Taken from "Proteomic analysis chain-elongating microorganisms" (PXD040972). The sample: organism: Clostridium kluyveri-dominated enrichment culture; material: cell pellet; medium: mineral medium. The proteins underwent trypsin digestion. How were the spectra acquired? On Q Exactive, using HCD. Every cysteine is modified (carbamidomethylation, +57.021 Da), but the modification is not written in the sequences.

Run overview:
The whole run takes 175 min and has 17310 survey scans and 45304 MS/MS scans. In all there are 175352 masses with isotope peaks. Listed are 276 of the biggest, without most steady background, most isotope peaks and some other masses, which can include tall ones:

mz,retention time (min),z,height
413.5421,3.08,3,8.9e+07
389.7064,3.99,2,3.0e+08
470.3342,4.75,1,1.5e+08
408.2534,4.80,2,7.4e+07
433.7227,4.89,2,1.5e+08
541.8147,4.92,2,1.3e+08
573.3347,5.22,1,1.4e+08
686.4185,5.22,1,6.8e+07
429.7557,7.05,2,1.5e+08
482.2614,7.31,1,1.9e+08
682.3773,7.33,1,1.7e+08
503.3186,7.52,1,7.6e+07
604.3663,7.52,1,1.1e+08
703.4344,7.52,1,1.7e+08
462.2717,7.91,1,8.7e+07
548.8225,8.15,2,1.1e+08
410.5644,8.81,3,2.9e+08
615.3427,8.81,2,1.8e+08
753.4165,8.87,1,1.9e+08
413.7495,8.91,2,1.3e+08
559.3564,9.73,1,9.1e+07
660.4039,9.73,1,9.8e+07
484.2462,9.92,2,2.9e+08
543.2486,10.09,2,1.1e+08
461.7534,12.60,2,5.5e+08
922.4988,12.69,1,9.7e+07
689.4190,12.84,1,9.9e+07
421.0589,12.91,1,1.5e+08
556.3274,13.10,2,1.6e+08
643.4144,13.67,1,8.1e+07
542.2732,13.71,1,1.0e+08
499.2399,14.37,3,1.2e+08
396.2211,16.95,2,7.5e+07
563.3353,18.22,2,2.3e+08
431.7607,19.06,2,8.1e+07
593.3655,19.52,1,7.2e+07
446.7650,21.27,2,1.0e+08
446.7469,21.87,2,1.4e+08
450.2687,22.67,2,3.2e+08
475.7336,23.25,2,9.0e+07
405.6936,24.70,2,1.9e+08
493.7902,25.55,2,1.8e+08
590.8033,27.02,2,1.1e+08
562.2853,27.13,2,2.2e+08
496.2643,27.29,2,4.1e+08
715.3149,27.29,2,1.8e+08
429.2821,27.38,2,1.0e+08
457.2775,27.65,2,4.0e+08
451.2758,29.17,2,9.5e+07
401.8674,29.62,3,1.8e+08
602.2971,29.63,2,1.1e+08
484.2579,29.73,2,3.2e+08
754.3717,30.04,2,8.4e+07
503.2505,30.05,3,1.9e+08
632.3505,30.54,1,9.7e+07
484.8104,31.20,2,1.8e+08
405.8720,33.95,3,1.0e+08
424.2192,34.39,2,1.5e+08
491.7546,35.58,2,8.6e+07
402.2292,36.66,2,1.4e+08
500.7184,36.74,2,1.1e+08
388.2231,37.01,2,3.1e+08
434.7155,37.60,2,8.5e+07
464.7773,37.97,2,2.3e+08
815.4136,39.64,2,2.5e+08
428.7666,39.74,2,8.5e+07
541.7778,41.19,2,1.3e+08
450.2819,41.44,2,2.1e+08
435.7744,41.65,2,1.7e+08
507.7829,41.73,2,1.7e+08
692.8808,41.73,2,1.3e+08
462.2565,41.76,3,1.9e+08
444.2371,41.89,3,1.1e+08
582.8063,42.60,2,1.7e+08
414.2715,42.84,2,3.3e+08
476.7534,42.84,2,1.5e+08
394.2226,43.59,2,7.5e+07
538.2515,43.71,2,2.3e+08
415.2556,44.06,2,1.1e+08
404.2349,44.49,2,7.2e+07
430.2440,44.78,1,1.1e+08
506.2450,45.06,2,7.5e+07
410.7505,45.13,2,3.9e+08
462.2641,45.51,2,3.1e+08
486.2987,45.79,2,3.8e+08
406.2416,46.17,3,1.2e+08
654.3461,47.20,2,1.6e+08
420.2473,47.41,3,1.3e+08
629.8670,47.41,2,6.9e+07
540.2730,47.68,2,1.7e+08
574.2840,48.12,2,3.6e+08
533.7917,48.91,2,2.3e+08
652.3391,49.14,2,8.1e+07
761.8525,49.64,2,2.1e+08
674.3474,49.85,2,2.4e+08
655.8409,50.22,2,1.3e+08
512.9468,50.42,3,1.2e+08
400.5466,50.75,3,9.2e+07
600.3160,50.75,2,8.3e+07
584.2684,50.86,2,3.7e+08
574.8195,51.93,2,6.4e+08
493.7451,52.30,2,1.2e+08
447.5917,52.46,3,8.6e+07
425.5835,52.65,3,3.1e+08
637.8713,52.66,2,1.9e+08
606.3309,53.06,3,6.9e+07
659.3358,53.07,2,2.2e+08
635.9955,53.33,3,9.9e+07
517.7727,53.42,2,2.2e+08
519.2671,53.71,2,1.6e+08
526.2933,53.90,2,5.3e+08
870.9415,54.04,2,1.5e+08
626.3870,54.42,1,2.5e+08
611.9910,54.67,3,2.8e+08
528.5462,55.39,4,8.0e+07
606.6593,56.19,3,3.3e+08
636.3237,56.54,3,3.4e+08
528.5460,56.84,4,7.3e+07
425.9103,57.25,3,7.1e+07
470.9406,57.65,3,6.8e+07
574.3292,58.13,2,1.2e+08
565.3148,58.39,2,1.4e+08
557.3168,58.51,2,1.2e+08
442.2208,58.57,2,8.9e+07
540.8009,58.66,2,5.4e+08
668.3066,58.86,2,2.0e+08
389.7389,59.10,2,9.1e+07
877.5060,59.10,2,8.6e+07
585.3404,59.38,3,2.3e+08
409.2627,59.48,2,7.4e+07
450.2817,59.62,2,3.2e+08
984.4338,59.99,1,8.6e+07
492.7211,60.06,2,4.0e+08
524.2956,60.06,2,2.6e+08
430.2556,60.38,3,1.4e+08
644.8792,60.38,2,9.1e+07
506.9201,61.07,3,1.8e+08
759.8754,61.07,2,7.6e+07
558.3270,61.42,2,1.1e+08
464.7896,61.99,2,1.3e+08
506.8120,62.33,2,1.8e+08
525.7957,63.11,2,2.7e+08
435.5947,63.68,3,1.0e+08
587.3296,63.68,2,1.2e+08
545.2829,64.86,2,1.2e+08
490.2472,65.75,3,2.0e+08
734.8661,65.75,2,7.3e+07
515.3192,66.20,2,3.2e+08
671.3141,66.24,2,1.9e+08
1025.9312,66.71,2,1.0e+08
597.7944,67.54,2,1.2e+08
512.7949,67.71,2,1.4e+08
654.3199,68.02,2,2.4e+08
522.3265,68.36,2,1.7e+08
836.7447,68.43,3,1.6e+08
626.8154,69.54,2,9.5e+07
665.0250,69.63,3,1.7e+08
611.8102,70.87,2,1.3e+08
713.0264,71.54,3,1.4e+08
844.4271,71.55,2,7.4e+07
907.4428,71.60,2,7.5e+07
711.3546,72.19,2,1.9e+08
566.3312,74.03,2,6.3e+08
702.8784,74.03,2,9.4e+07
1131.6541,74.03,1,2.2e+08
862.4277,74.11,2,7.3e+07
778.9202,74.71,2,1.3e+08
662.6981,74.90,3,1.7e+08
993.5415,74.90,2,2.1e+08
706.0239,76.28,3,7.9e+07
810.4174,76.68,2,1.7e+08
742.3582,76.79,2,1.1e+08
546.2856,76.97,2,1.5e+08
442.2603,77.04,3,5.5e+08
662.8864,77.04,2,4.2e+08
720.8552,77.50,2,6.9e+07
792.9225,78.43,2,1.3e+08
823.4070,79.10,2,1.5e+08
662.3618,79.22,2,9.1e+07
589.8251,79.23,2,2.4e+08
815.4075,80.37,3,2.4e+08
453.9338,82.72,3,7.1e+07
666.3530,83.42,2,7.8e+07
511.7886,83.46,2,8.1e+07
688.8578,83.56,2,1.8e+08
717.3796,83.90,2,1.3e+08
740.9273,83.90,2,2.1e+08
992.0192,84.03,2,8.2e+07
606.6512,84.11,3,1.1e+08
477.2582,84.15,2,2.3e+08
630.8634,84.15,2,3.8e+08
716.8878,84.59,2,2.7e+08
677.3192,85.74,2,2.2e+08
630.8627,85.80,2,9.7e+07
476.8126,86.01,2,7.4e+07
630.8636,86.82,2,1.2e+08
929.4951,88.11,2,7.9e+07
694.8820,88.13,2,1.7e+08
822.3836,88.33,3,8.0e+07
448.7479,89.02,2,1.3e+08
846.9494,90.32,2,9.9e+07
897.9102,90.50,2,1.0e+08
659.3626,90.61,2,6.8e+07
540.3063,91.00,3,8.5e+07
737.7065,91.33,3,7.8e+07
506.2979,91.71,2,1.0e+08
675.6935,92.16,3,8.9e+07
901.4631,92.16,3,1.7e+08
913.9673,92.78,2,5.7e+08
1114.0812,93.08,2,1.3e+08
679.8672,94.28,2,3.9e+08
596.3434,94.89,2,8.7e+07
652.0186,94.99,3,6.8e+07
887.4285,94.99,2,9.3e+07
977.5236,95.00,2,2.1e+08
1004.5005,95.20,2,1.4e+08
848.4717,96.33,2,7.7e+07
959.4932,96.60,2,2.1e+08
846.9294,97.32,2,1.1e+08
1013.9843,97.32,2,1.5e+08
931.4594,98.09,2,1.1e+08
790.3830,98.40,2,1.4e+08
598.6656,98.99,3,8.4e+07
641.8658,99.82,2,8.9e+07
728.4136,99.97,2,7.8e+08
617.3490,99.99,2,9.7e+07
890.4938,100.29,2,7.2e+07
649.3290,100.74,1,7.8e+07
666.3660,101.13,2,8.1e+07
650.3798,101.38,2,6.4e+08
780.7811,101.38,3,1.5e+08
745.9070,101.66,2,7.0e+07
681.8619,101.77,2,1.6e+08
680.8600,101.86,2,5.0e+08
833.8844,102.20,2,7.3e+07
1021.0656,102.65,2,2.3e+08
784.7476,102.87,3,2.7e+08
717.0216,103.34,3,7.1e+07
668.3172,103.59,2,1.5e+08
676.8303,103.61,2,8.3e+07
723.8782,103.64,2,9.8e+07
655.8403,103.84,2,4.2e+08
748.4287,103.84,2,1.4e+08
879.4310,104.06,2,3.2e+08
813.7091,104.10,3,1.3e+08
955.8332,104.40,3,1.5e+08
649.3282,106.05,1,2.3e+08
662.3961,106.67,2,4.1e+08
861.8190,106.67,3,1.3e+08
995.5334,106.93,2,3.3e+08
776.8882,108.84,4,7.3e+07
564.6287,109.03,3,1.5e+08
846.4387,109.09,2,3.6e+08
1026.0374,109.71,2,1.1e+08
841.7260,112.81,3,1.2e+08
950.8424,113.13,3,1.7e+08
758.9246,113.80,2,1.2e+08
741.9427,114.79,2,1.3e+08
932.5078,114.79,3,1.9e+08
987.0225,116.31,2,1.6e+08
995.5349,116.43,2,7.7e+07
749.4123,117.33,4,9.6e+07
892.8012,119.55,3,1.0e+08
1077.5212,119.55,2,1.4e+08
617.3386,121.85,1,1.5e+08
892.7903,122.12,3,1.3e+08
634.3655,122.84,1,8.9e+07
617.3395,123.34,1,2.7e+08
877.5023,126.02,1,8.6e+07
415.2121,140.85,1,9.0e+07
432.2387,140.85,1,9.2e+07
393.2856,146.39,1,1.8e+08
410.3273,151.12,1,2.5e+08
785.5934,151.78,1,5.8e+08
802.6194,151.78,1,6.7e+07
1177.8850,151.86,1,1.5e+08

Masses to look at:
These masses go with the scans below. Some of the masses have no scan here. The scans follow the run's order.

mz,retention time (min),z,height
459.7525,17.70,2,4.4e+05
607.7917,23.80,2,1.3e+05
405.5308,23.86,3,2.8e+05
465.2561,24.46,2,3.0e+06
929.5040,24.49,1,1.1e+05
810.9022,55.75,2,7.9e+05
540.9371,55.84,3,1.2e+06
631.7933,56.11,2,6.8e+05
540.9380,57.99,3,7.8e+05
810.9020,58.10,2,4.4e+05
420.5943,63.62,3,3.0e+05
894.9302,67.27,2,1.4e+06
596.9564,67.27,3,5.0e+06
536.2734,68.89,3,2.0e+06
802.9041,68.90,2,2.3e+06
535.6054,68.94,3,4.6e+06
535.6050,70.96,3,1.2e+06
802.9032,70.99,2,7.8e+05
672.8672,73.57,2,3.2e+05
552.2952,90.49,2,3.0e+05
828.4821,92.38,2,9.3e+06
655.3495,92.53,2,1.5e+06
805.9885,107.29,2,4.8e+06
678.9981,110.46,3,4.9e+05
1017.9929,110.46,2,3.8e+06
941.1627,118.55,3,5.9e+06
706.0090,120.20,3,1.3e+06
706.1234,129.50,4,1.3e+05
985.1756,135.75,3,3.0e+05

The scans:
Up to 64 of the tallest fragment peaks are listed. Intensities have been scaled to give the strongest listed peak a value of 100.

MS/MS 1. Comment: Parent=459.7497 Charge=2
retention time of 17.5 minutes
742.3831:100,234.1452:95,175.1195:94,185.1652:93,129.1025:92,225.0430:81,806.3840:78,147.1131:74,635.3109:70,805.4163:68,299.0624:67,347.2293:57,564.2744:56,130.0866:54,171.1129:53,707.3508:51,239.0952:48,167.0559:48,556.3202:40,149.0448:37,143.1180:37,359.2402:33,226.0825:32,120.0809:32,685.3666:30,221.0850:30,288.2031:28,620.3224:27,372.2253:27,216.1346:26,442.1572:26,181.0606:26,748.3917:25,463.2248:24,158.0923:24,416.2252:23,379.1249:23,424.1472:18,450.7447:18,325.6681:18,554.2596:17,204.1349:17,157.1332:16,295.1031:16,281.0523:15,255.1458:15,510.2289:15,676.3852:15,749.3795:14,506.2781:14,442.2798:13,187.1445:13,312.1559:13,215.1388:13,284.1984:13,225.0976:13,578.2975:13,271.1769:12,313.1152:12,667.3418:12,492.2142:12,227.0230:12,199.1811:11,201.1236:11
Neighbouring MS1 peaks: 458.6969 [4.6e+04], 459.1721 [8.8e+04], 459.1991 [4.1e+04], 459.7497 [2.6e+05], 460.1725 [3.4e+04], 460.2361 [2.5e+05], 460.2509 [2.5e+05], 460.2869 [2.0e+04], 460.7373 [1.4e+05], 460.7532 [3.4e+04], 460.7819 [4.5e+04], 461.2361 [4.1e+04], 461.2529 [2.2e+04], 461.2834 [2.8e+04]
Ions assigned:
a2	143.1180
y1-NH3	158.0923
b2	171.1129
y1	175.1195
b3	284.1984
p-H2O²⁺	450.7447
y4	463.2248
y5	564.2744
y6	635.3109
y7	748.3917
y8	805.4163
Ranking:
1. IGLATSNSR, 0.90

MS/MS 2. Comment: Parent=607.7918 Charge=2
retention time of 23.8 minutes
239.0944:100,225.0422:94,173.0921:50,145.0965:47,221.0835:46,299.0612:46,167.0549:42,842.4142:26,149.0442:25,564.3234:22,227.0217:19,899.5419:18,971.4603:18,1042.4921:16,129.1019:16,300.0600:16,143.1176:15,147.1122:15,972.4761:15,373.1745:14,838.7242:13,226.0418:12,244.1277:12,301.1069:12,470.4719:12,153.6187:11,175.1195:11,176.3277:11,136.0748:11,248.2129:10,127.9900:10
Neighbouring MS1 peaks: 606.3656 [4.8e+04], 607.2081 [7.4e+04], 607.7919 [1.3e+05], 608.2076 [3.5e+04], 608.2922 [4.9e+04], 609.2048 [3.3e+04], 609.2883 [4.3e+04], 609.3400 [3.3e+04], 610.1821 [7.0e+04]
Ions assigned:
y1-H2O	129.1019
Y immonium	136.0748
a2	145.0965
y1	147.1122
b2	173.0921
b3	244.1277
b4	373.1745
y4	564.3234
y6	842.4142
y7	971.4603
y8	1042.4921
Ranking:
1. TAAEYDNFRK, 0.99

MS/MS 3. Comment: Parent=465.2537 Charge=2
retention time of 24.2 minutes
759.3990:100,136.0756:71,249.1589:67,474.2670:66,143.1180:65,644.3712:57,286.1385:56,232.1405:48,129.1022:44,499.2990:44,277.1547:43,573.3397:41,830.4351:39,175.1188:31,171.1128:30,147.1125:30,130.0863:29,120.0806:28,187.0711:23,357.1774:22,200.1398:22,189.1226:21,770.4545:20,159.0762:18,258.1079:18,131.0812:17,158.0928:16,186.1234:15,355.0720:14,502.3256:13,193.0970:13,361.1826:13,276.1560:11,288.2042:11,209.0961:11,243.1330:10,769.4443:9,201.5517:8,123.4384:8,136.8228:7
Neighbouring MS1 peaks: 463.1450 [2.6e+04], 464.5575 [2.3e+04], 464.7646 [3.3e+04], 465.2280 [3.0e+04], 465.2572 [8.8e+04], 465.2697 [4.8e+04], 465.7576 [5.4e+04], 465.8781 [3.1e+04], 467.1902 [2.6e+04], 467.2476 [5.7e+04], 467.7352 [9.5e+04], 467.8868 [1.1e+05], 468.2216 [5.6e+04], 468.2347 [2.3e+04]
Ions assigned:
a2	143.1180
y1-NH3	158.0928
internal-AD-CO	159.0762
b2	171.1128
y1	175.1188
internal-AD	187.0711
y2	232.1405
internal-IE	243.1330
internal-ADA	258.1079
b3	286.1385
b4	357.1774
y3	361.1826
y4	474.2670
y5	573.3397
y6	644.3712
y7	759.3990
y8	830.4351
Ranking:
1. VADAVIEGR, 0.90

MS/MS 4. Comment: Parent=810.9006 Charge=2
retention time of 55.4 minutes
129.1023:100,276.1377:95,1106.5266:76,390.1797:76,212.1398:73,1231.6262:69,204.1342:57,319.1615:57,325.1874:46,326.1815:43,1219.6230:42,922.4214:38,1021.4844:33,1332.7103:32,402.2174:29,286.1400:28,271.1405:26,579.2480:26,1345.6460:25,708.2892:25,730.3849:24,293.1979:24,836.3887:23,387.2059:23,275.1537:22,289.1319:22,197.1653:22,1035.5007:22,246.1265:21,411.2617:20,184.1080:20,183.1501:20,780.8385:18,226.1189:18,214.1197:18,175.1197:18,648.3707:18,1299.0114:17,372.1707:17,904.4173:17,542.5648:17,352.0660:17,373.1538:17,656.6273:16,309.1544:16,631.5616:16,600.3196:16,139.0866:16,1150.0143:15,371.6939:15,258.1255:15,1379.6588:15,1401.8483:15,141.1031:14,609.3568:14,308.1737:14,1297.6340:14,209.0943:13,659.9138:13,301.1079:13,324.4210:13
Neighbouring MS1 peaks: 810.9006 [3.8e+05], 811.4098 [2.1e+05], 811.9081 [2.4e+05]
Ions assigned:
y1-H2O	129.1023
y2	204.1342
b2-CH4SO	212.1398
b2-H2O	258.1255
b2	276.1377
y3	319.1615
internal-NPI	325.1874
b3-CH4SO	326.1815
b3-H2O	372.1707
b3-NH3	373.1538
b3	390.1797
internal-PIVT	411.2617
y5	579.2480
b5	600.3196
y6	708.2892
y8-H2O	904.4173
y8	922.4214
y9	1021.4844
y11	1231.6262
Ranking:
1. M[Oxidation]KNPIVTIEMEN[Deamidated]GK, 0.99

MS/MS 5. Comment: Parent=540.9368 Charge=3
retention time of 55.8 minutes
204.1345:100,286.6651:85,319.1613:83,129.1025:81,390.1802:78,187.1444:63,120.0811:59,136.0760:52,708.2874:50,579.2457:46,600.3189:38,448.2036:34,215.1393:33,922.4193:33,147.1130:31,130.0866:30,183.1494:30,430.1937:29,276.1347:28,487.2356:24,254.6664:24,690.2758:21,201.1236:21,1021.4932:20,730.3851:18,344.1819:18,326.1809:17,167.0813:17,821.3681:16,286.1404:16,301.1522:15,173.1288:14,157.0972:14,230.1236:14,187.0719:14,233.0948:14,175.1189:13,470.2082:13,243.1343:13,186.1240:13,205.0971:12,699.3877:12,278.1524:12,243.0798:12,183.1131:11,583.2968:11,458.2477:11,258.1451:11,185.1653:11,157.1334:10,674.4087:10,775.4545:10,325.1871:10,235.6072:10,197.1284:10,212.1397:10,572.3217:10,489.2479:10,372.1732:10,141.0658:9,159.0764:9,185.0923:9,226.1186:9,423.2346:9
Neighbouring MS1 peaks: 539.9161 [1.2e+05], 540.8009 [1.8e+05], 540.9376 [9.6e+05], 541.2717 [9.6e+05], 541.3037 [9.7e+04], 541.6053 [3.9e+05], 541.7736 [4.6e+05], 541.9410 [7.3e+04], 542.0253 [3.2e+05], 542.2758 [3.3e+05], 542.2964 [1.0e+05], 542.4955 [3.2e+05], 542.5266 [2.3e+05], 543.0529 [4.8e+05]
The same neutral mass as scan 4, at another charge and at about the same time. The peaks in common include scan 4's b3, b5, y2, y3, y5, y6, y8 and y9.
Ions assigned:
y1-H2O	129.1025
y1-NH3	130.0866
y1	147.1130
internal-VT-CO	173.1288
internal-VT-H2O	183.1131
y2-H2O	186.1240
internal-TI-CO	187.1444
internal-TI-H2O	197.1284
internal-VT	201.1236
y2	204.1345
b2-CH4SO	212.1397
internal-TI	215.1393
b4-NH3²⁺	235.6072
internal-IE	243.1343
b2	276.1347
y3-H2O	301.1522
y3	319.1613
internal-NPI	325.1871
b3-CH4SO	326.1809
internal-TIE	344.1819
b3-H2O	372.1732
b3	390.1802
b4-CH4SO	423.2346
y4-H2O	430.1937
y4	448.2036
b4-NH3	470.2082
b4	487.2356
a5	572.3217
y5	579.2457
b5-NH3	583.2968
b5	600.3189
y6-H2O	690.2758
b6	699.3877
y6	708.2874
y7	821.3681
y8	922.4193
y9	1021.4932
Ranking:
1. M[Oxidation]KNPIVTIEMEN[Deamidated]GK, 0.99

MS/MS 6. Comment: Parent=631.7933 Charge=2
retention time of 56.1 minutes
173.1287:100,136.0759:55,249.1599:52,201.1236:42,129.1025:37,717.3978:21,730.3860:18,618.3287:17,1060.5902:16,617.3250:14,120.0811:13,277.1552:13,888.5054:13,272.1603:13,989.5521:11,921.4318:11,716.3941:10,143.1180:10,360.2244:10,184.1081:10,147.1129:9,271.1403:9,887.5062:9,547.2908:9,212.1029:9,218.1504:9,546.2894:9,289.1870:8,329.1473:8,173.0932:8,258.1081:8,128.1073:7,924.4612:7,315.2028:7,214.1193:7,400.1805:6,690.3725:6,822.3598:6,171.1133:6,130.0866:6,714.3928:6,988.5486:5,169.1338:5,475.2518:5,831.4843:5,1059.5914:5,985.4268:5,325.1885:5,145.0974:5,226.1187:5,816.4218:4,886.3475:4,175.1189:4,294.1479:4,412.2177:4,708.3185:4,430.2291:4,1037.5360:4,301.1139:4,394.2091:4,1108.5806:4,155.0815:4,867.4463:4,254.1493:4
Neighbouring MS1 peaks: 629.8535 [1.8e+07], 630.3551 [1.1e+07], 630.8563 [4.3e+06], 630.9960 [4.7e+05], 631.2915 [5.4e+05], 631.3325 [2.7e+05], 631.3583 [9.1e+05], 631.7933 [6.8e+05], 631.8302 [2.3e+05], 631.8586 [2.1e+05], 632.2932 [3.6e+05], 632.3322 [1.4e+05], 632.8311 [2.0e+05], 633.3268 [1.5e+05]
Ions assigned:
F immonium	120.0811
y1-H2O	129.1025
y1-NH3	130.0866
Y immonium	136.0759
y1	147.1129
a2	249.1599
b2	277.1552
y2	294.1479
y6-CH4SO	708.3185
y7-CH4SO	822.3598
y8-CH4SO	921.4318
y8	985.4268
Ranking:
1. YIVNSEDFM[Oxidation]K as its M+1 isotope, 0.70
2. another sequence or form, 0.30

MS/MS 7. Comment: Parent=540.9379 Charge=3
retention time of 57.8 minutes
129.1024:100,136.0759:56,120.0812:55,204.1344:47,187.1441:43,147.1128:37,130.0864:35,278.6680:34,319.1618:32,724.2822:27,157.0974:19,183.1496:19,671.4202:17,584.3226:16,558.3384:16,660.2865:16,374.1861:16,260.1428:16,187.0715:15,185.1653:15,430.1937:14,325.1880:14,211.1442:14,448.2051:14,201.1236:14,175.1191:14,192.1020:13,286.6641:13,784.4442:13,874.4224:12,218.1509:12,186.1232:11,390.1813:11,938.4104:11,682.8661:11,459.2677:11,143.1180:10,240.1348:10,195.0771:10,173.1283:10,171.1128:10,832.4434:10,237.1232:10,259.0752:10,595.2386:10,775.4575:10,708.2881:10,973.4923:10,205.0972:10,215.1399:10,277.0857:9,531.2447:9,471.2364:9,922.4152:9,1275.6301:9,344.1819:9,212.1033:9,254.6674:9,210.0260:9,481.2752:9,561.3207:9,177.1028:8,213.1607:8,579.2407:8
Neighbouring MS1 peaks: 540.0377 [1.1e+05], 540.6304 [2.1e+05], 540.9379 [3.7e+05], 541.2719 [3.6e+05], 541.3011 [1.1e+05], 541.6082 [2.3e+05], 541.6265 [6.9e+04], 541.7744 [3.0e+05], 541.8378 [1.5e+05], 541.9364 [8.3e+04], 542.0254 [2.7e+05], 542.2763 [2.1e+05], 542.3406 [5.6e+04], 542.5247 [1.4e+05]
The same precursor as scan 5, but 2 min later. A modification may sit on another residue here, which would move the fragments between the two sites. Recurring here: that scan's y1, y2, y3 and y4.
Ions assigned:
y1-H2O	129.1024
y1-NH3	130.0864
y1	147.1128
y2-H2O	186.1232
y2	204.1344
b2	260.1428
y3	319.1618
internal-NPI	325.1880
internal-TIE	344.1819
b3	374.1861
y4-H2O	430.1937
y4	448.2051
b4	471.2364
y5-CH4SO	531.2447
b5	584.3226
y5	595.2386
y6-CH4SO	660.2865
y6	724.2822
b7	784.4442
y8	938.4104
Ranking:
1. MKNPIVTIEM[Oxidation]EN[Deamidated]GK, 0.99

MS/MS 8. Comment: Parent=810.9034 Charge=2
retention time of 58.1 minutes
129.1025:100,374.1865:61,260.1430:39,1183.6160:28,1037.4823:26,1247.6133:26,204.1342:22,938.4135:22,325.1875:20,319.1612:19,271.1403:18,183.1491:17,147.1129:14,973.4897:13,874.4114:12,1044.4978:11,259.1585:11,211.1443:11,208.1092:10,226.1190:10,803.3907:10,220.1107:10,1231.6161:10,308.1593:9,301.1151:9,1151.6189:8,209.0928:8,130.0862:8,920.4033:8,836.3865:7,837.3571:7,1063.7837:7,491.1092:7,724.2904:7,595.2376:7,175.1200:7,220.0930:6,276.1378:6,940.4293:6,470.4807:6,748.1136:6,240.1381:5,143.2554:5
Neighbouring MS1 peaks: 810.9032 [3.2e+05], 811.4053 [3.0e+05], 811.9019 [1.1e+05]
The same neutral mass as scan 7, in a different charge state and at about the same time. Recurring here: scan 7's b2, b3, y1, y2, y3, y5 and y8.
Ions assigned:
y1-H2O	129.1025
y1-NH3	130.0862
y1	147.1129
internal-PI-CO	183.1491
y2	204.1342
internal-PI	211.1443
b2	260.1430
y3	319.1612
internal-NPI	325.1875
b3	374.1865
y5	595.2376
y8-CH4SO	874.4114
y8-H2O	920.4033
y8	938.4135
y9-CH4SO	973.4897
y9	1037.4823
y11-CH4SO	1183.6160
y11	1247.6133
Ranking:
1. MKNPIVTIEM[Oxidation]EN[Deamidated]GK, 0.99

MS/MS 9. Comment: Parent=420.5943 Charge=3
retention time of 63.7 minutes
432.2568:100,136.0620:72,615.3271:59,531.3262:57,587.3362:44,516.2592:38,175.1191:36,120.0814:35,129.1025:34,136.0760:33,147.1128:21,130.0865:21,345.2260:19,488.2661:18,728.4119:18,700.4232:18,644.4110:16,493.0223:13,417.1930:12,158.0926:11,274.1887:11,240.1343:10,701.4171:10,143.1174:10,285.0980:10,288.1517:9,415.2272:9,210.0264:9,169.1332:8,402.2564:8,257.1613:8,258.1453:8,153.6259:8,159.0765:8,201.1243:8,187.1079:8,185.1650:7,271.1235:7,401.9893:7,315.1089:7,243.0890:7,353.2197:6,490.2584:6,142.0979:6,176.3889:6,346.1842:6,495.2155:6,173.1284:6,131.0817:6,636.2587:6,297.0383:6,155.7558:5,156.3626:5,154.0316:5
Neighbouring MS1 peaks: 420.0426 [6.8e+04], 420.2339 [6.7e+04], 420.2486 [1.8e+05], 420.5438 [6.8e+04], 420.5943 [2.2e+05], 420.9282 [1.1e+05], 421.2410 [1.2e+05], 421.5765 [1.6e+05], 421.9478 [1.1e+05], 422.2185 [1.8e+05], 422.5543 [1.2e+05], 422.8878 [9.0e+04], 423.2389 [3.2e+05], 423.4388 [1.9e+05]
Ions assigned:
y1-NH3	158.0926
a2	173.1284
y1	175.1191
b2	201.1243
b3	288.1517
y3	345.2260
b5	488.2661
b7	700.4232
Ranking:
1. SLSLSLVSKGIR, 0.40
2. another sequence or form, 0.60

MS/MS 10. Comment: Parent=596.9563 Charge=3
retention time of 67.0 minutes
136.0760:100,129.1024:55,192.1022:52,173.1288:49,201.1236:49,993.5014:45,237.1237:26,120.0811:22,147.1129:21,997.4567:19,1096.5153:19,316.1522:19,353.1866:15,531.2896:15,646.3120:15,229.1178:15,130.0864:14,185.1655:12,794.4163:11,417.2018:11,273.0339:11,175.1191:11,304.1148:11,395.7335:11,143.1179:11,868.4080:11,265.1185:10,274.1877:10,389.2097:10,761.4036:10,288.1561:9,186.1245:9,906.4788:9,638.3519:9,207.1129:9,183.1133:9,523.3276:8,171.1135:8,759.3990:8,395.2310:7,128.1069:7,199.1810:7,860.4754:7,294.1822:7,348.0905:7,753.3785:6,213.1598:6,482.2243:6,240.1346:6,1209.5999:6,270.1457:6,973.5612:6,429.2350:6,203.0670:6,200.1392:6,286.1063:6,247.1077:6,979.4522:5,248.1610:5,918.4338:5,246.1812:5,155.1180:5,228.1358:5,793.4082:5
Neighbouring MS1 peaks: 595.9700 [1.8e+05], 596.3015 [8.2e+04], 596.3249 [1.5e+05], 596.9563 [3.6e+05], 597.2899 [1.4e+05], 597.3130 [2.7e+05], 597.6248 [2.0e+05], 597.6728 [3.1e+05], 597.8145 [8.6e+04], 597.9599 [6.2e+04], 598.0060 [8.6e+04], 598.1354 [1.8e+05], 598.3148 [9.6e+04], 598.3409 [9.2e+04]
Ions assigned:
F immonium	120.0811
y1-H2O	129.1024
y1-NH3	130.0864
Y immonium	136.0760
y1	147.1129
a2	237.1237
b2-H2O	247.1077
y2	248.1610
b2	265.1185
internal-TSD-H2O	286.1063
internal-TSD	304.1148
internal-SDI	316.1522
y3	395.2310
internal-TSDI	417.2018
internal-SDII	429.2350
y4	523.3276
y5	638.3519
y6	753.3785
y7	868.4080
y8	997.4567
y9	1096.5153
y10	1209.5999
Ranking:
1. YTSDIIVEDDDKFTK, 0.99

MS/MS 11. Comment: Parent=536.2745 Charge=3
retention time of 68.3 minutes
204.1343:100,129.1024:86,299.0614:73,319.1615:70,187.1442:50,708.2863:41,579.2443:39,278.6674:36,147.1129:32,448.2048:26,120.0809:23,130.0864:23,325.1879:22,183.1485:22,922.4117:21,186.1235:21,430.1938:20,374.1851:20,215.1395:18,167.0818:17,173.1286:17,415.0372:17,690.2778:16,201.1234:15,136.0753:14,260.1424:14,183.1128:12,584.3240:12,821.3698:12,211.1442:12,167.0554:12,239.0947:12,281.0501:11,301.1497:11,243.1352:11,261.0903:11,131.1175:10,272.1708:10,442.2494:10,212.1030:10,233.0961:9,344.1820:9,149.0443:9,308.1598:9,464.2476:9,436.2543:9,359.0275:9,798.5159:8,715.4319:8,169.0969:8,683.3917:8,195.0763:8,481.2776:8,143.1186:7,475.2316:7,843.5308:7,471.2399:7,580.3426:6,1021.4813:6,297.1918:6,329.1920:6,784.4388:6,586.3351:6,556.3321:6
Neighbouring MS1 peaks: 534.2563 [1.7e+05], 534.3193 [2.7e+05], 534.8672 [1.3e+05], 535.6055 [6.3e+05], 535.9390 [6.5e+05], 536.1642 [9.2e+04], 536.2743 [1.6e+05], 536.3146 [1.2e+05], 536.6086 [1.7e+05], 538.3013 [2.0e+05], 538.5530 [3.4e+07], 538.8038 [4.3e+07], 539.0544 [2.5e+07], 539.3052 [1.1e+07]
Ions assigned:
y1-H2O	129.1024
y1-NH3	130.0864
y1	147.1129
y2-H2O	186.1235
y2	204.1343
b2	260.1424
y3-H2O	301.1497
y3	319.1615
internal-NPI	325.1879
internal-TIE	344.1820
b3	374.1851
y4-H2O	430.1938
y4	448.2048
b4	471.2399
y5	579.2443
b5	584.3240
b6	683.3917
y6-H2O	690.2778
y6	708.2863
b7	784.4388
y7	821.3698
y8	922.4117
y9	1021.4813
Ranking:
1. MKNPIVTIEMEN[Deamidated]GK as its M+2 isotope, 0.90

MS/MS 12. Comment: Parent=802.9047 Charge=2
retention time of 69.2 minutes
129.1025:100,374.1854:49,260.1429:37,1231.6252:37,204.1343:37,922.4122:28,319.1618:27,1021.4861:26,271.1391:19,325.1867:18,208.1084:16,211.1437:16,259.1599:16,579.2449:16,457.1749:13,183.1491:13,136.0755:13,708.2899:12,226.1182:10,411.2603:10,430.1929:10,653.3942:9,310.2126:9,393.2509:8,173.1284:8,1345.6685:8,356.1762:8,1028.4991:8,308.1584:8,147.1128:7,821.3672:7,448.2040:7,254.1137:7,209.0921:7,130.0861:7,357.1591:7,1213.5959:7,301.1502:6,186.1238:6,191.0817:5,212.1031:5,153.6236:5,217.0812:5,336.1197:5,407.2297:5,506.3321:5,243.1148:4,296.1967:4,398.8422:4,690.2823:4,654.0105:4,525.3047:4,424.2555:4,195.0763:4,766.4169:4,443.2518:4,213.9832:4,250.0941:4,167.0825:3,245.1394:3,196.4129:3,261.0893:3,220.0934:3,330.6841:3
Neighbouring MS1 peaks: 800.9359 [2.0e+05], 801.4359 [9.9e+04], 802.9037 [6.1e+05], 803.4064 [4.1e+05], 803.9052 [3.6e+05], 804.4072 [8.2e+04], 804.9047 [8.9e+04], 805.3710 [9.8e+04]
Compared with scan 4, the neutral mass is about 15.99 Da lighter. Shared peaks include that scan's y2, y3, y5, y6, y8, y9 and y11. Moved by the same mass: that scan's b2 to 260.1429, b3 to 374.1854.
Ions assigned:
y1-H2O	129.1025
y1-NH3	130.0861
y1	147.1128
internal-PI-CO	183.1491
y2-H2O	186.1238
y2	204.1343
internal-PI	211.1437
internal-NP	212.1031
b2-NH3	243.1148
b2	260.1429
internal-EM	261.0893
y3-H2O	301.1502
internal-PIV	310.2126
y3	319.1618
internal-NPI	325.1867
b3-H2O	356.1762
b3-NH3	357.1591
b3	374.1854
internal-PIVT	411.2603
internal-NPIV	424.2555
y4-H2O	430.1929
internal-VTIE	443.2518
y4	448.2040
y5	579.2449
y6-H2O	690.2823
y6	708.2899
y7	821.3672
y8	922.4122
y9	1021.4861
y11	1231.6252
y12	1345.6685
Ranking:
1. MKNPIVTIEMEN[Deamidated]GK, 0.99

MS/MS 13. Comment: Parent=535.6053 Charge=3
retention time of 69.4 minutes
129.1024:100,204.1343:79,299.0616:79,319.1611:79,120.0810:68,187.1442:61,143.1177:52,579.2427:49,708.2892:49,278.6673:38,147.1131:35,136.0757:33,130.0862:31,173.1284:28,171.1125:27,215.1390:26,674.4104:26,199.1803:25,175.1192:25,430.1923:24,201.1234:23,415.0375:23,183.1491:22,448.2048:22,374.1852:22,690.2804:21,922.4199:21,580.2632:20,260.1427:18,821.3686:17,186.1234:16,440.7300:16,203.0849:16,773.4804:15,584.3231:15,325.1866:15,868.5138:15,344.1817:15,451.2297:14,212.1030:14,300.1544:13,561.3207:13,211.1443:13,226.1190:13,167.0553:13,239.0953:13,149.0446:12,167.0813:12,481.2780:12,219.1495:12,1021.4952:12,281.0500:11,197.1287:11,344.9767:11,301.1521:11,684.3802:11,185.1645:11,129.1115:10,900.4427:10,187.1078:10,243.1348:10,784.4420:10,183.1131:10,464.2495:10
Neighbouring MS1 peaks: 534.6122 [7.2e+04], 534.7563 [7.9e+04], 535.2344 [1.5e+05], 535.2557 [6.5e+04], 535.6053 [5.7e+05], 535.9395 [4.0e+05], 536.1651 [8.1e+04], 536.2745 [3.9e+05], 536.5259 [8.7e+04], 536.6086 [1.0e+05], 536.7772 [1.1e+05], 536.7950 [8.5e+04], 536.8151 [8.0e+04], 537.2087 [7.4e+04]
The same neutral mass as scan 12, in a different charge state and at about the same time. The peaks in common include scan 12's y2, y3, y4, y5, y6, y7, y8 and y9.
Ions assigned:
y1-H2O	129.1024
y1-NH3	130.0862
y1	147.1131
y2-H2O	186.1234
y2-NH3	187.1078
y2	204.1343
b2	260.1427
y3-H2O	301.1521
y3	319.1611
internal-NPI	325.1866
internal-TIE	344.1817
b3	374.1852
y4-H2O	430.1923
y4	448.2048
y5	579.2427
b5	584.3231
y6-H2O	690.2804
y6	708.2892
b7	784.4420
y7	821.3686
y8	922.4199
y9	1021.4952
Ranking:
1. MKNPIVTIEMEN[Deamidated]GK, 0.99

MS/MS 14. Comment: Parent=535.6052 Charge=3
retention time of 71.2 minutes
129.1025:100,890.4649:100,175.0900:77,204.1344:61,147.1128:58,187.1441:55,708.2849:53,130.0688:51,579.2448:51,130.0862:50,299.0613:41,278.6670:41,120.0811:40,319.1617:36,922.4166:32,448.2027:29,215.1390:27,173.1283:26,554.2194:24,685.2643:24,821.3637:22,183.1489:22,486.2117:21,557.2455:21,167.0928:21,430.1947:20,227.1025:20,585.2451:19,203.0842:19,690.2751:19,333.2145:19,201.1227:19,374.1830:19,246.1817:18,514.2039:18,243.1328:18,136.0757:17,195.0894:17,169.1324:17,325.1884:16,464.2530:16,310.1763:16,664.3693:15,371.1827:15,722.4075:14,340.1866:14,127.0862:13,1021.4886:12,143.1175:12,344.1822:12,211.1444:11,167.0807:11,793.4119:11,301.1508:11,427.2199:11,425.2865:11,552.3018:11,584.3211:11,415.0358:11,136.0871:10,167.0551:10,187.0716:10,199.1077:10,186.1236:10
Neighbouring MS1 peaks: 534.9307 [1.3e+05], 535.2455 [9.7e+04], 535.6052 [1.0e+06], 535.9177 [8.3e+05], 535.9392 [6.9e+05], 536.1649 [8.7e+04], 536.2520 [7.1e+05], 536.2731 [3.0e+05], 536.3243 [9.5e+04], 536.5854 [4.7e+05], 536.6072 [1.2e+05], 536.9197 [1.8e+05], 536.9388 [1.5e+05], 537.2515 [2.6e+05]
Same precursor as scan 13, but 2 min later. The peaks in common include that scan's y2, y3, y4, y5, y6, y7, y8 and y9.
Ions assigned:
y1-H2O	129.1025
y1-NH3	130.0862
y1	147.1128
y2-H2O	186.1236
y2	204.1344
y3-H2O	301.1508
y3	319.1617
internal-NPI	325.1884
internal-TIE	344.1822
b3	374.1830
y4-H2O	430.1947
y4	448.2027
y5	579.2448
b5	584.3211
y6-H2O	690.2751
y6	708.2849
y7	821.3637
y8	922.4166
y9	1021.4886
Ranking:
1. MKNPIVTIEMEN[Deamidated]GK, 0.99

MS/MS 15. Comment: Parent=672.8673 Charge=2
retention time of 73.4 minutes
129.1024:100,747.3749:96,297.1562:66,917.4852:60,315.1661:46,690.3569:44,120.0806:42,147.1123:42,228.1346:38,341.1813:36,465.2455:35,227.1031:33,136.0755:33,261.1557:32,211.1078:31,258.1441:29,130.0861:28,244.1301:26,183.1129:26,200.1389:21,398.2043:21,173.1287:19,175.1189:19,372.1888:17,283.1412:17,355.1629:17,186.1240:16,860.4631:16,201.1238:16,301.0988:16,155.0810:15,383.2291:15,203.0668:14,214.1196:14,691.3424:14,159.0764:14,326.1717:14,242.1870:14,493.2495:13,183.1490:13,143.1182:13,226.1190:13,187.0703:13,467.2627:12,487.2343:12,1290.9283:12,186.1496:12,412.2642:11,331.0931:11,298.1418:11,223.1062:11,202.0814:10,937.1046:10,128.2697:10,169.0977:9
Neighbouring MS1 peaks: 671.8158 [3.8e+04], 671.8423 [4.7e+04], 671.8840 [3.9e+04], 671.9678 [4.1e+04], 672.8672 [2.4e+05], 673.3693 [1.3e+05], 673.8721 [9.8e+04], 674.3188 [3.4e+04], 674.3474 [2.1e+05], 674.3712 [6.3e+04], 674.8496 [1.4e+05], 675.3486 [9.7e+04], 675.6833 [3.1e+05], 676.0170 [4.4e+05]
Ions assigned:
F immonium	120.0806
y1-H2O	129.1024
y1-NH3	130.0861
y1	147.1123
internal-GP	155.0810
internal-SL-CO	173.1287
internal-SL-H2O	183.1129
y2-H2O	186.1240
a2	200.1389
internal-SL	201.1238
internal-NS	202.0814
b2-NH3	211.1078
internal-PQ	226.1190
b2	228.1346
y3-NH3	244.1301
internal-SLG	258.1441
y3	261.1557
internal-GPQ	283.1412
b3-H2O	297.1562
b3-NH3	298.1418
b3	315.1661
internal-NSLG	372.1888
y5	465.2455
b5-H2O	467.2627
y7	690.3569
y8	747.3749
y9	860.4631
y10	917.4852
Ranking:
1. INSLGIGPQGFGGK, 0.99

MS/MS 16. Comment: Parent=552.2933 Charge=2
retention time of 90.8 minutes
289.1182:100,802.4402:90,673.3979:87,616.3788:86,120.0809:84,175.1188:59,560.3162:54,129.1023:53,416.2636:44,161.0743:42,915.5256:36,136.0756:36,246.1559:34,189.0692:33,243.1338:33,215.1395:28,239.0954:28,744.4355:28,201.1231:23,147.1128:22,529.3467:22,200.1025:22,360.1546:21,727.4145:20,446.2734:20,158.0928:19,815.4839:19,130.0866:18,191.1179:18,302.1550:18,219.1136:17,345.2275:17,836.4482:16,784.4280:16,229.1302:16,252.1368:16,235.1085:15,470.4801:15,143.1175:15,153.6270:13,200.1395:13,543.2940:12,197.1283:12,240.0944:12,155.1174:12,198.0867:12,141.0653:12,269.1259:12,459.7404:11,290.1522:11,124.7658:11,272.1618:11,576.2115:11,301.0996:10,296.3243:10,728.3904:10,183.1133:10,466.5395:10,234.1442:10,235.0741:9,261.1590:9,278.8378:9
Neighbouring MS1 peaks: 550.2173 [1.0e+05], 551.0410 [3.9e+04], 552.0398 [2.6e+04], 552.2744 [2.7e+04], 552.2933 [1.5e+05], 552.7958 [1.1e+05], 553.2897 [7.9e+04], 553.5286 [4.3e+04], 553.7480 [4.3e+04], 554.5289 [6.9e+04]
Ions assigned:
y1-NH3	158.0928
a2	161.0743
y1	175.1188
b2	189.0692
y2-NH3	229.1302
y2	246.1559
internal-SIA	272.1618
b3	302.1550
y4	446.2734
p-H2O²⁺	543.2940
y5	560.3162
y6	673.3979
y7-H2O	784.4280
y7	802.4402
y8	915.5256
Ranking:
1. GMIELNSIAR, 0.99

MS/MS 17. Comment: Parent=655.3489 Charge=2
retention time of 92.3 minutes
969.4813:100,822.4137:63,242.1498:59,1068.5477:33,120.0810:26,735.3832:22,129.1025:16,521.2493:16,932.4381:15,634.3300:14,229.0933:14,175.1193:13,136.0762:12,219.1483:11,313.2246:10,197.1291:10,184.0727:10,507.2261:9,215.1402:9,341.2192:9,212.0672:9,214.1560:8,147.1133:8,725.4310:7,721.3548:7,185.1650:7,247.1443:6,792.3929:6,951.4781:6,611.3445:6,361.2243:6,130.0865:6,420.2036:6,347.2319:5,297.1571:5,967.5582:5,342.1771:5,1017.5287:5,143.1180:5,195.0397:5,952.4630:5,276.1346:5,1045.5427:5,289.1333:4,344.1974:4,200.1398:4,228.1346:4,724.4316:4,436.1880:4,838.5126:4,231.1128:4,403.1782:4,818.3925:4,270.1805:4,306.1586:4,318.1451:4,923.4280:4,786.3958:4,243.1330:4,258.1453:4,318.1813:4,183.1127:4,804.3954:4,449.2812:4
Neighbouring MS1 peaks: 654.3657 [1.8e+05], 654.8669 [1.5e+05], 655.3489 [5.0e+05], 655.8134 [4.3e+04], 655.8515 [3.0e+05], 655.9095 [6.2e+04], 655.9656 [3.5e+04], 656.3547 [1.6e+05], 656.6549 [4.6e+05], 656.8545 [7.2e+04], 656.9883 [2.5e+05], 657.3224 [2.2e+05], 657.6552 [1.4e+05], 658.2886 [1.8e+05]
Ions assigned:
F immonium	120.0810
y1	175.1193
internal-TI-H2O	197.1291
a3	214.1560
internal-TI	215.1402
internal-VF-CO	219.1483
b3	242.1498
internal-VF	247.1443
internal-GIV	270.1805
y2-NH3	289.1333
y2	306.1586
a4	313.2246
b4	341.2192
y3-NH3	403.1782
y3	420.2036
y4	521.2493
y5	634.3300
y6	735.3832
y7-H2O	804.3954
y7	822.4137
y8-H2O	951.4781
y8-NH3	952.4630
y8	969.4813
y9	1068.5477
Ranking:
1. AGIVFSTITNMR, 0.99

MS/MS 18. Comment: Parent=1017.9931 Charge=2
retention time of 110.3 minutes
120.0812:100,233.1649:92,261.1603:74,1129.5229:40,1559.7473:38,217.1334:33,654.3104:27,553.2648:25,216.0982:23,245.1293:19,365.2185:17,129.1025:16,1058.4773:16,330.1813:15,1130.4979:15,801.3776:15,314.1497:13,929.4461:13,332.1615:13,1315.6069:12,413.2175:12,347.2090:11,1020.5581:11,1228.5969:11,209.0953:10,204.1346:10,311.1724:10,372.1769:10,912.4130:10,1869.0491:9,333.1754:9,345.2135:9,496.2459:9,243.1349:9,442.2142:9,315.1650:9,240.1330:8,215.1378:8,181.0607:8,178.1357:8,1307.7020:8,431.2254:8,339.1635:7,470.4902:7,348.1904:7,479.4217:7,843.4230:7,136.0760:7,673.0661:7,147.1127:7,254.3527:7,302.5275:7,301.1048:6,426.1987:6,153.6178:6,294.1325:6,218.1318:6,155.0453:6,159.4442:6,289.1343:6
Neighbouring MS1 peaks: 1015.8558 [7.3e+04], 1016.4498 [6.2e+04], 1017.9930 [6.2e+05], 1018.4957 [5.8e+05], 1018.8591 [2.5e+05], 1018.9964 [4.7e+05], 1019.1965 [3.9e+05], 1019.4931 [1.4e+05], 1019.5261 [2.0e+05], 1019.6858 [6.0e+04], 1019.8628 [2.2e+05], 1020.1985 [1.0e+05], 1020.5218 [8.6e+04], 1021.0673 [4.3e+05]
Ions assigned:
F immonium	120.0812
y1-H2O	129.1025
Y immonium	136.0760
y1	147.1127
y2	204.1346
internal-SQ	216.0982
internal-PF-CO	217.1334
a2	233.1649
internal-PF	245.1293
b2	261.1603
internal-PFS-H2O	314.1497
y3-H2O	315.1650
b3-H2O	330.1813
internal-PFS	332.1615
y3	333.1754
b3	348.1904
y4	496.2459
y5	553.2648
y6	654.3104
y7	801.3776
y8-NH3	912.4130
y8	929.4461
y9	1058.4773
y10	1129.5229
y11	1228.5969
y12	1315.6069
y14	1559.7473
Ranking:
1. FLSQPFSVAEQFTGYEGK, 0.99

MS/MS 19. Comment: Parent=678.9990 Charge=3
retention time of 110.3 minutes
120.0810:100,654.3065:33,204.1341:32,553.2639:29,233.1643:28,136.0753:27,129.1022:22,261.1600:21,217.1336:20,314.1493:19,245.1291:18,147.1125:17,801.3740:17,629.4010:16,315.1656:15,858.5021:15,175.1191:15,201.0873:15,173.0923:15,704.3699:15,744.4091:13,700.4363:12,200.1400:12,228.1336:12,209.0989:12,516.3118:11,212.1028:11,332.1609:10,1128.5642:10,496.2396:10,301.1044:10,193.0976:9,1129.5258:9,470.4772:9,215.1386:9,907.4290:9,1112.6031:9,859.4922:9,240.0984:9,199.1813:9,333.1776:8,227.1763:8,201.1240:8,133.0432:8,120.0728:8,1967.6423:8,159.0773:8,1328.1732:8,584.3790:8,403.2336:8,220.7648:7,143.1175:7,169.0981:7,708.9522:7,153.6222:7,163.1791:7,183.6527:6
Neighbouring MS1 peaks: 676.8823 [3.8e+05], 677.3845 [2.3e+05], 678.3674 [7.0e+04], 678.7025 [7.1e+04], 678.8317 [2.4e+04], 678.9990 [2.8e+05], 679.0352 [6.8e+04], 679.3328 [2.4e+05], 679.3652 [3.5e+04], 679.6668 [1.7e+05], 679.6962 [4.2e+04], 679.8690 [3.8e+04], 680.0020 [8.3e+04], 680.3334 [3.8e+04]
The same neutral mass as scan 18, in a different charge state and at about the same time. Recurring here: scan 18's y1, y2, y3, y4, y5, y6, y7 and y10.
Ions assigned:
F immonium	120.0810
y1-H2O	129.1022
Y immonium	136.0753
y1	147.1125
internal-TG	159.0773
internal-AE-CO	173.0923
internal-AE	201.0873
internal-LS	201.1240
y2	204.1341
internal-PF-CO	217.1336
a2	233.1643
internal-PF	245.1291
b2	261.1600
internal-PFS-H2O	314.1493
y3-H2O	315.1656
internal-PFS	332.1609
y3	333.1776
y4	496.2396
y5	553.2639
y6	654.3065
y7	801.3740
y10	1129.5258
Ranking:
1. FLSQPFSVAEQFTGYEGK, 0.99

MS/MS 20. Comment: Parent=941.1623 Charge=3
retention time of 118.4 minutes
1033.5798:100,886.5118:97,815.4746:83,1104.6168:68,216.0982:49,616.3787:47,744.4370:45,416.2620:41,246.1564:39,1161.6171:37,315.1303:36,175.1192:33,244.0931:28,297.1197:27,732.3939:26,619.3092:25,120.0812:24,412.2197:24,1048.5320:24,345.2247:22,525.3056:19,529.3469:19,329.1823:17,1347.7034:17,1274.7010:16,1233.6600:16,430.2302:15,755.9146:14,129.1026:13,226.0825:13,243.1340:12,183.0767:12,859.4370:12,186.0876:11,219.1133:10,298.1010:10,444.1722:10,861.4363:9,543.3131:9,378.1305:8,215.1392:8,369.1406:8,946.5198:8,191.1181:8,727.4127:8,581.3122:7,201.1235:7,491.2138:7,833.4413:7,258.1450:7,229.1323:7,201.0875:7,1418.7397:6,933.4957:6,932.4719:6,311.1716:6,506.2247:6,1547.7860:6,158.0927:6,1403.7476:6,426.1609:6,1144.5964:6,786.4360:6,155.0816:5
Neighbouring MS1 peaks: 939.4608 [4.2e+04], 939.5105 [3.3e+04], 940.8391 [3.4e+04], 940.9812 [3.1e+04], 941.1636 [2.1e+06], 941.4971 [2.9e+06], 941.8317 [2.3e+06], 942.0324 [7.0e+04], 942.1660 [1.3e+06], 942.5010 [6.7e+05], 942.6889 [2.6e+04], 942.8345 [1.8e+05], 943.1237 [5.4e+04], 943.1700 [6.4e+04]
Ions assigned:
F immonium	120.0812
y1-NH3	158.0927
y1	175.1192
internal-EA-H2O	183.0767
internal-AN	186.0876
internal-AF-CO	191.1181
internal-EA	201.0875
internal-SI	201.1235
internal-LT	215.1392
b2	216.0982
internal-AF	219.1133
internal-NE-H2O	226.0825
y2-NH3	229.1323
internal-IE	243.1340
internal-NE	244.0931
y2	246.1564
internal-EAN-H2O	297.1197
b3-H2O	311.1716
internal-EAN	315.1303
b3	329.1823
y3	345.2247
internal-DFD	378.1305
b4-H2O	412.2197
y4	416.2620
b4	430.2302
internal-EANE	444.1722
internal-DFDL	491.2138
internal-KDFD	506.2247
b5-H2O	525.3056
y5	529.3469
b5	543.3131
b10²⁺	581.3122
y6	616.3787
y7-NH3	727.4127
y7	744.4370
b7	786.4360
y8	815.4746
b15²⁺	859.4370
y9	886.5118
y10	1033.5798
b9	1048.5320
y11	1104.6168
b10-NH3	1144.5964
b10	1161.6171
y12	1233.6600
b11	1274.7010
y13	1347.7034
b12	1403.7476
y14	1418.7397
y15	1547.7860
Ranking:
1. TNLTIKDFDLIEANEAFAAQSIAVAR, 0.99

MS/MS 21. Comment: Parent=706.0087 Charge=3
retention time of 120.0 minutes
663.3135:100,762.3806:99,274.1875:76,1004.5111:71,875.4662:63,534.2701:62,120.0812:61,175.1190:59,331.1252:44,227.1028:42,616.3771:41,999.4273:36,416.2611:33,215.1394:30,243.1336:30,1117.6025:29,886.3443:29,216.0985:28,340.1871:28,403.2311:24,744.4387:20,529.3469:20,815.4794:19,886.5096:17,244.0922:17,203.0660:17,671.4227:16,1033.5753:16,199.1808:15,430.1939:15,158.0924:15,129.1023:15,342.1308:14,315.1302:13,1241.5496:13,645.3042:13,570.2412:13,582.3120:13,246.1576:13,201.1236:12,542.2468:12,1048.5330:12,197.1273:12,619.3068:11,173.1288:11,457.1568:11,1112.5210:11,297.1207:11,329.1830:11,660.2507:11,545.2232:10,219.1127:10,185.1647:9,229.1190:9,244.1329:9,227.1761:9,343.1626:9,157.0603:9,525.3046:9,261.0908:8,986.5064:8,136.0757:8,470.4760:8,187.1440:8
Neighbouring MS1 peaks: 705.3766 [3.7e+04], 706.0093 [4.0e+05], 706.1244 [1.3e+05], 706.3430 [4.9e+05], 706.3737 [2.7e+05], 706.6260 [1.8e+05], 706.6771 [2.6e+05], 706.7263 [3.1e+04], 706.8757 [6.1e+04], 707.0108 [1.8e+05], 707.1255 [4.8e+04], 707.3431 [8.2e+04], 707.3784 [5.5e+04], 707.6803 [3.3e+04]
Ions assigned:
y1-NH3	158.0924
y1	175.1190
internal-LI-CO	199.1808
internal-VE-CO	201.1236
b2	203.0660
internal-EL-CO	215.1394
internal-DQ-CO	216.0985
internal-PE	227.1028
internal-LI	227.1761
internal-VE	229.1190
internal-EL	243.1336
internal-DQ	244.0922
internal-EM	261.0908
y2	274.1875
b3	331.1252
internal-PEL	340.1871
internal-DPE	342.1308
internal-DQV	343.1626
y3	403.2311
b4	430.1939
internal-DDPE	457.1568
y4	534.2701
b5	545.2232
internal-PELIE	582.3120
y5-H2O	645.3042
b6	660.2507
y5	663.3135
y6	762.3806
y7	875.4662
b8	886.3443
y8-H2O	986.5064
b9	999.4273
y8	1004.5111
b10	1112.5210
y9	1117.6025
b11	1241.5496
Ranking:
1. SDQVDDPELIELVEMEVR, 0.99

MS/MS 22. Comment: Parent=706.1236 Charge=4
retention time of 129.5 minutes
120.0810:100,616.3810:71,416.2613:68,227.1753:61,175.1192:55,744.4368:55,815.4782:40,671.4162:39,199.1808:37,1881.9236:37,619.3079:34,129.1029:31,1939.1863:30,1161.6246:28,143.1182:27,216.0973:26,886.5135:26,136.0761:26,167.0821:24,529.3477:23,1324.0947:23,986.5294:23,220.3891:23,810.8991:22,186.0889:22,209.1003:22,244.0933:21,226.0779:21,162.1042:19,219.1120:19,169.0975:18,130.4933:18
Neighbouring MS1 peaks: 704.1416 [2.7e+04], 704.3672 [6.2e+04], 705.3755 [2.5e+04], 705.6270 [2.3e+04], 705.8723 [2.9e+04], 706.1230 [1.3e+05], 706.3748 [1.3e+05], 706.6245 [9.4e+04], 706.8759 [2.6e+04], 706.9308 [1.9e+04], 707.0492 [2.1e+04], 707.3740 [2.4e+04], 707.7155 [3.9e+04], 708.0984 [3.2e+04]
Same neutral mass as scan 20, in a different charge state, but 11 min later. The peaks in common include that scan's b10, y1, y4, y5, y6, y7, y8 and y9.
Ions assigned:
F immonium	120.0810
y1	175.1192
internal-AN	186.0889
internal-LI-CO	199.1808
b2	216.0973
internal-AF	219.1120
internal-LI	227.1753
internal-NE	244.0933
y4	416.2613
y5	529.3477
y6	616.3810
b6	671.4162
y7	744.4368
y8	815.4782
y9	886.5135
b10	1161.6246
Ranking:
1. TNLTIKDFDLIEANEAFAAQSIAVAR, 0.90

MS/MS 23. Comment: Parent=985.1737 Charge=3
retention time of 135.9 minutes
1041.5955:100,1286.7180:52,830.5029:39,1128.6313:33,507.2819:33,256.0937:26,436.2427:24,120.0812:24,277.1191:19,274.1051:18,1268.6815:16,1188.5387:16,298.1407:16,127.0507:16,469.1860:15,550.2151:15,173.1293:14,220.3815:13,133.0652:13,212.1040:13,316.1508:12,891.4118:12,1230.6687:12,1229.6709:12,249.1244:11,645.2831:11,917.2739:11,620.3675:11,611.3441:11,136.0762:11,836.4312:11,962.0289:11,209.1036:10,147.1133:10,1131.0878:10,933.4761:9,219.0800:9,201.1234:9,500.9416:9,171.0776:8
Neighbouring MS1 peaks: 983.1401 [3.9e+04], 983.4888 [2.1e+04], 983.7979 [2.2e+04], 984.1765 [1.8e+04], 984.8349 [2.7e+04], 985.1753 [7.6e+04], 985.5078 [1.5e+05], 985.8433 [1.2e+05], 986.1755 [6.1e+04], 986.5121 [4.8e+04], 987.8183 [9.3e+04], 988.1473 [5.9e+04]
Ions assigned:
F immonium	120.0812
b2-H2O	127.0507
y1	147.1133
internal-TV-CO	173.1293
internal-TV	201.1234
internal-PN	212.1040
internal-EF-CO	249.1244
b3-H2O	256.0937
b3	274.1051
internal-EF	277.1191
internal-VDT-H2O	298.1407
internal-VDT	316.1508
y4	436.2427
y5	507.2819
b5	550.2151
y6	620.3675
b6-H2O	645.2831
y8	830.5029
b8	891.4118
y10	1041.5955
y11	1128.6313
b11-H2O	1188.5387
y12	1229.6709
y12 13C	1230.6687
y13-H2O	1268.6815
y13	1286.7180
Ranking:
1. GSEFELEVDTVIM[Oxidation]SLGTSPNPLIASTTK as its M+1 isotope, 0.90

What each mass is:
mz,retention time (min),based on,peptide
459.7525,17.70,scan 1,IGLATSNSR
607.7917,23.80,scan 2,TAAEYDNFRK
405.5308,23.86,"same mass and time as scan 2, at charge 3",TAAEYDNFRK
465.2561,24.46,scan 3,VADAVIEGR
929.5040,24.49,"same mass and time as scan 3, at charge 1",VADAVIEGR
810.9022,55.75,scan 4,M[Oxidation]KNPIVTIEMEN[Deamidated]GK
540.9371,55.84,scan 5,M[Oxidation]KNPIVTIEMEN[Deamidated]GK
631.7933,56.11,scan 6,YIVNSEDFM[Oxidation]K as its M+1 isotope (uncertain)
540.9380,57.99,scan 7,MKNPIVTIEM[Oxidation]EN[Deamidated]GK
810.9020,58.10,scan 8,MKNPIVTIEM[Oxidation]EN[Deamidated]GK
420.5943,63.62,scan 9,SLSLSLVSKGIR (only a guess)
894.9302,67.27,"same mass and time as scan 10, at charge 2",YTSDIIVEDDDKFTK
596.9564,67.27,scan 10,YTSDIIVEDDDKFTK
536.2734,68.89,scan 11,MKNPIVTIEMEN[Deamidated]GK as its M+2 isotope
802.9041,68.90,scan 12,MKNPIVTIEMEN[Deamidated]GK
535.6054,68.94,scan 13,MKNPIVTIEMEN[Deamidated]GK
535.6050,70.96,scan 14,MKNPIVTIEMEN[Deamidated]GK
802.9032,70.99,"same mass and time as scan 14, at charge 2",MKNPIVTIEMEN[Deamidated]GK
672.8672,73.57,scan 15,INSLGIGPQGFGGK
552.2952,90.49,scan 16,GMIELNSIAR
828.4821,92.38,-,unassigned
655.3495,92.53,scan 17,AGIVFSTITNMR
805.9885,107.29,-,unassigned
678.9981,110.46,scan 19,FLSQPFSVAEQFTGYEGK
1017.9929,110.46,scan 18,FLSQPFSVAEQFTGYEGK
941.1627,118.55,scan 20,TNLTIKDFDLIEANEAFAAQSIAVAR
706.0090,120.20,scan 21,SDQVDDPELIELVEMEVR
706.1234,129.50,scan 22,TNLTIKDFDLIEANEAFAAQSIAVAR
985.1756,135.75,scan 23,GSEFELEVDTVIM[Oxidation]SLGTSPNPLIASTTK as its M+1 isotope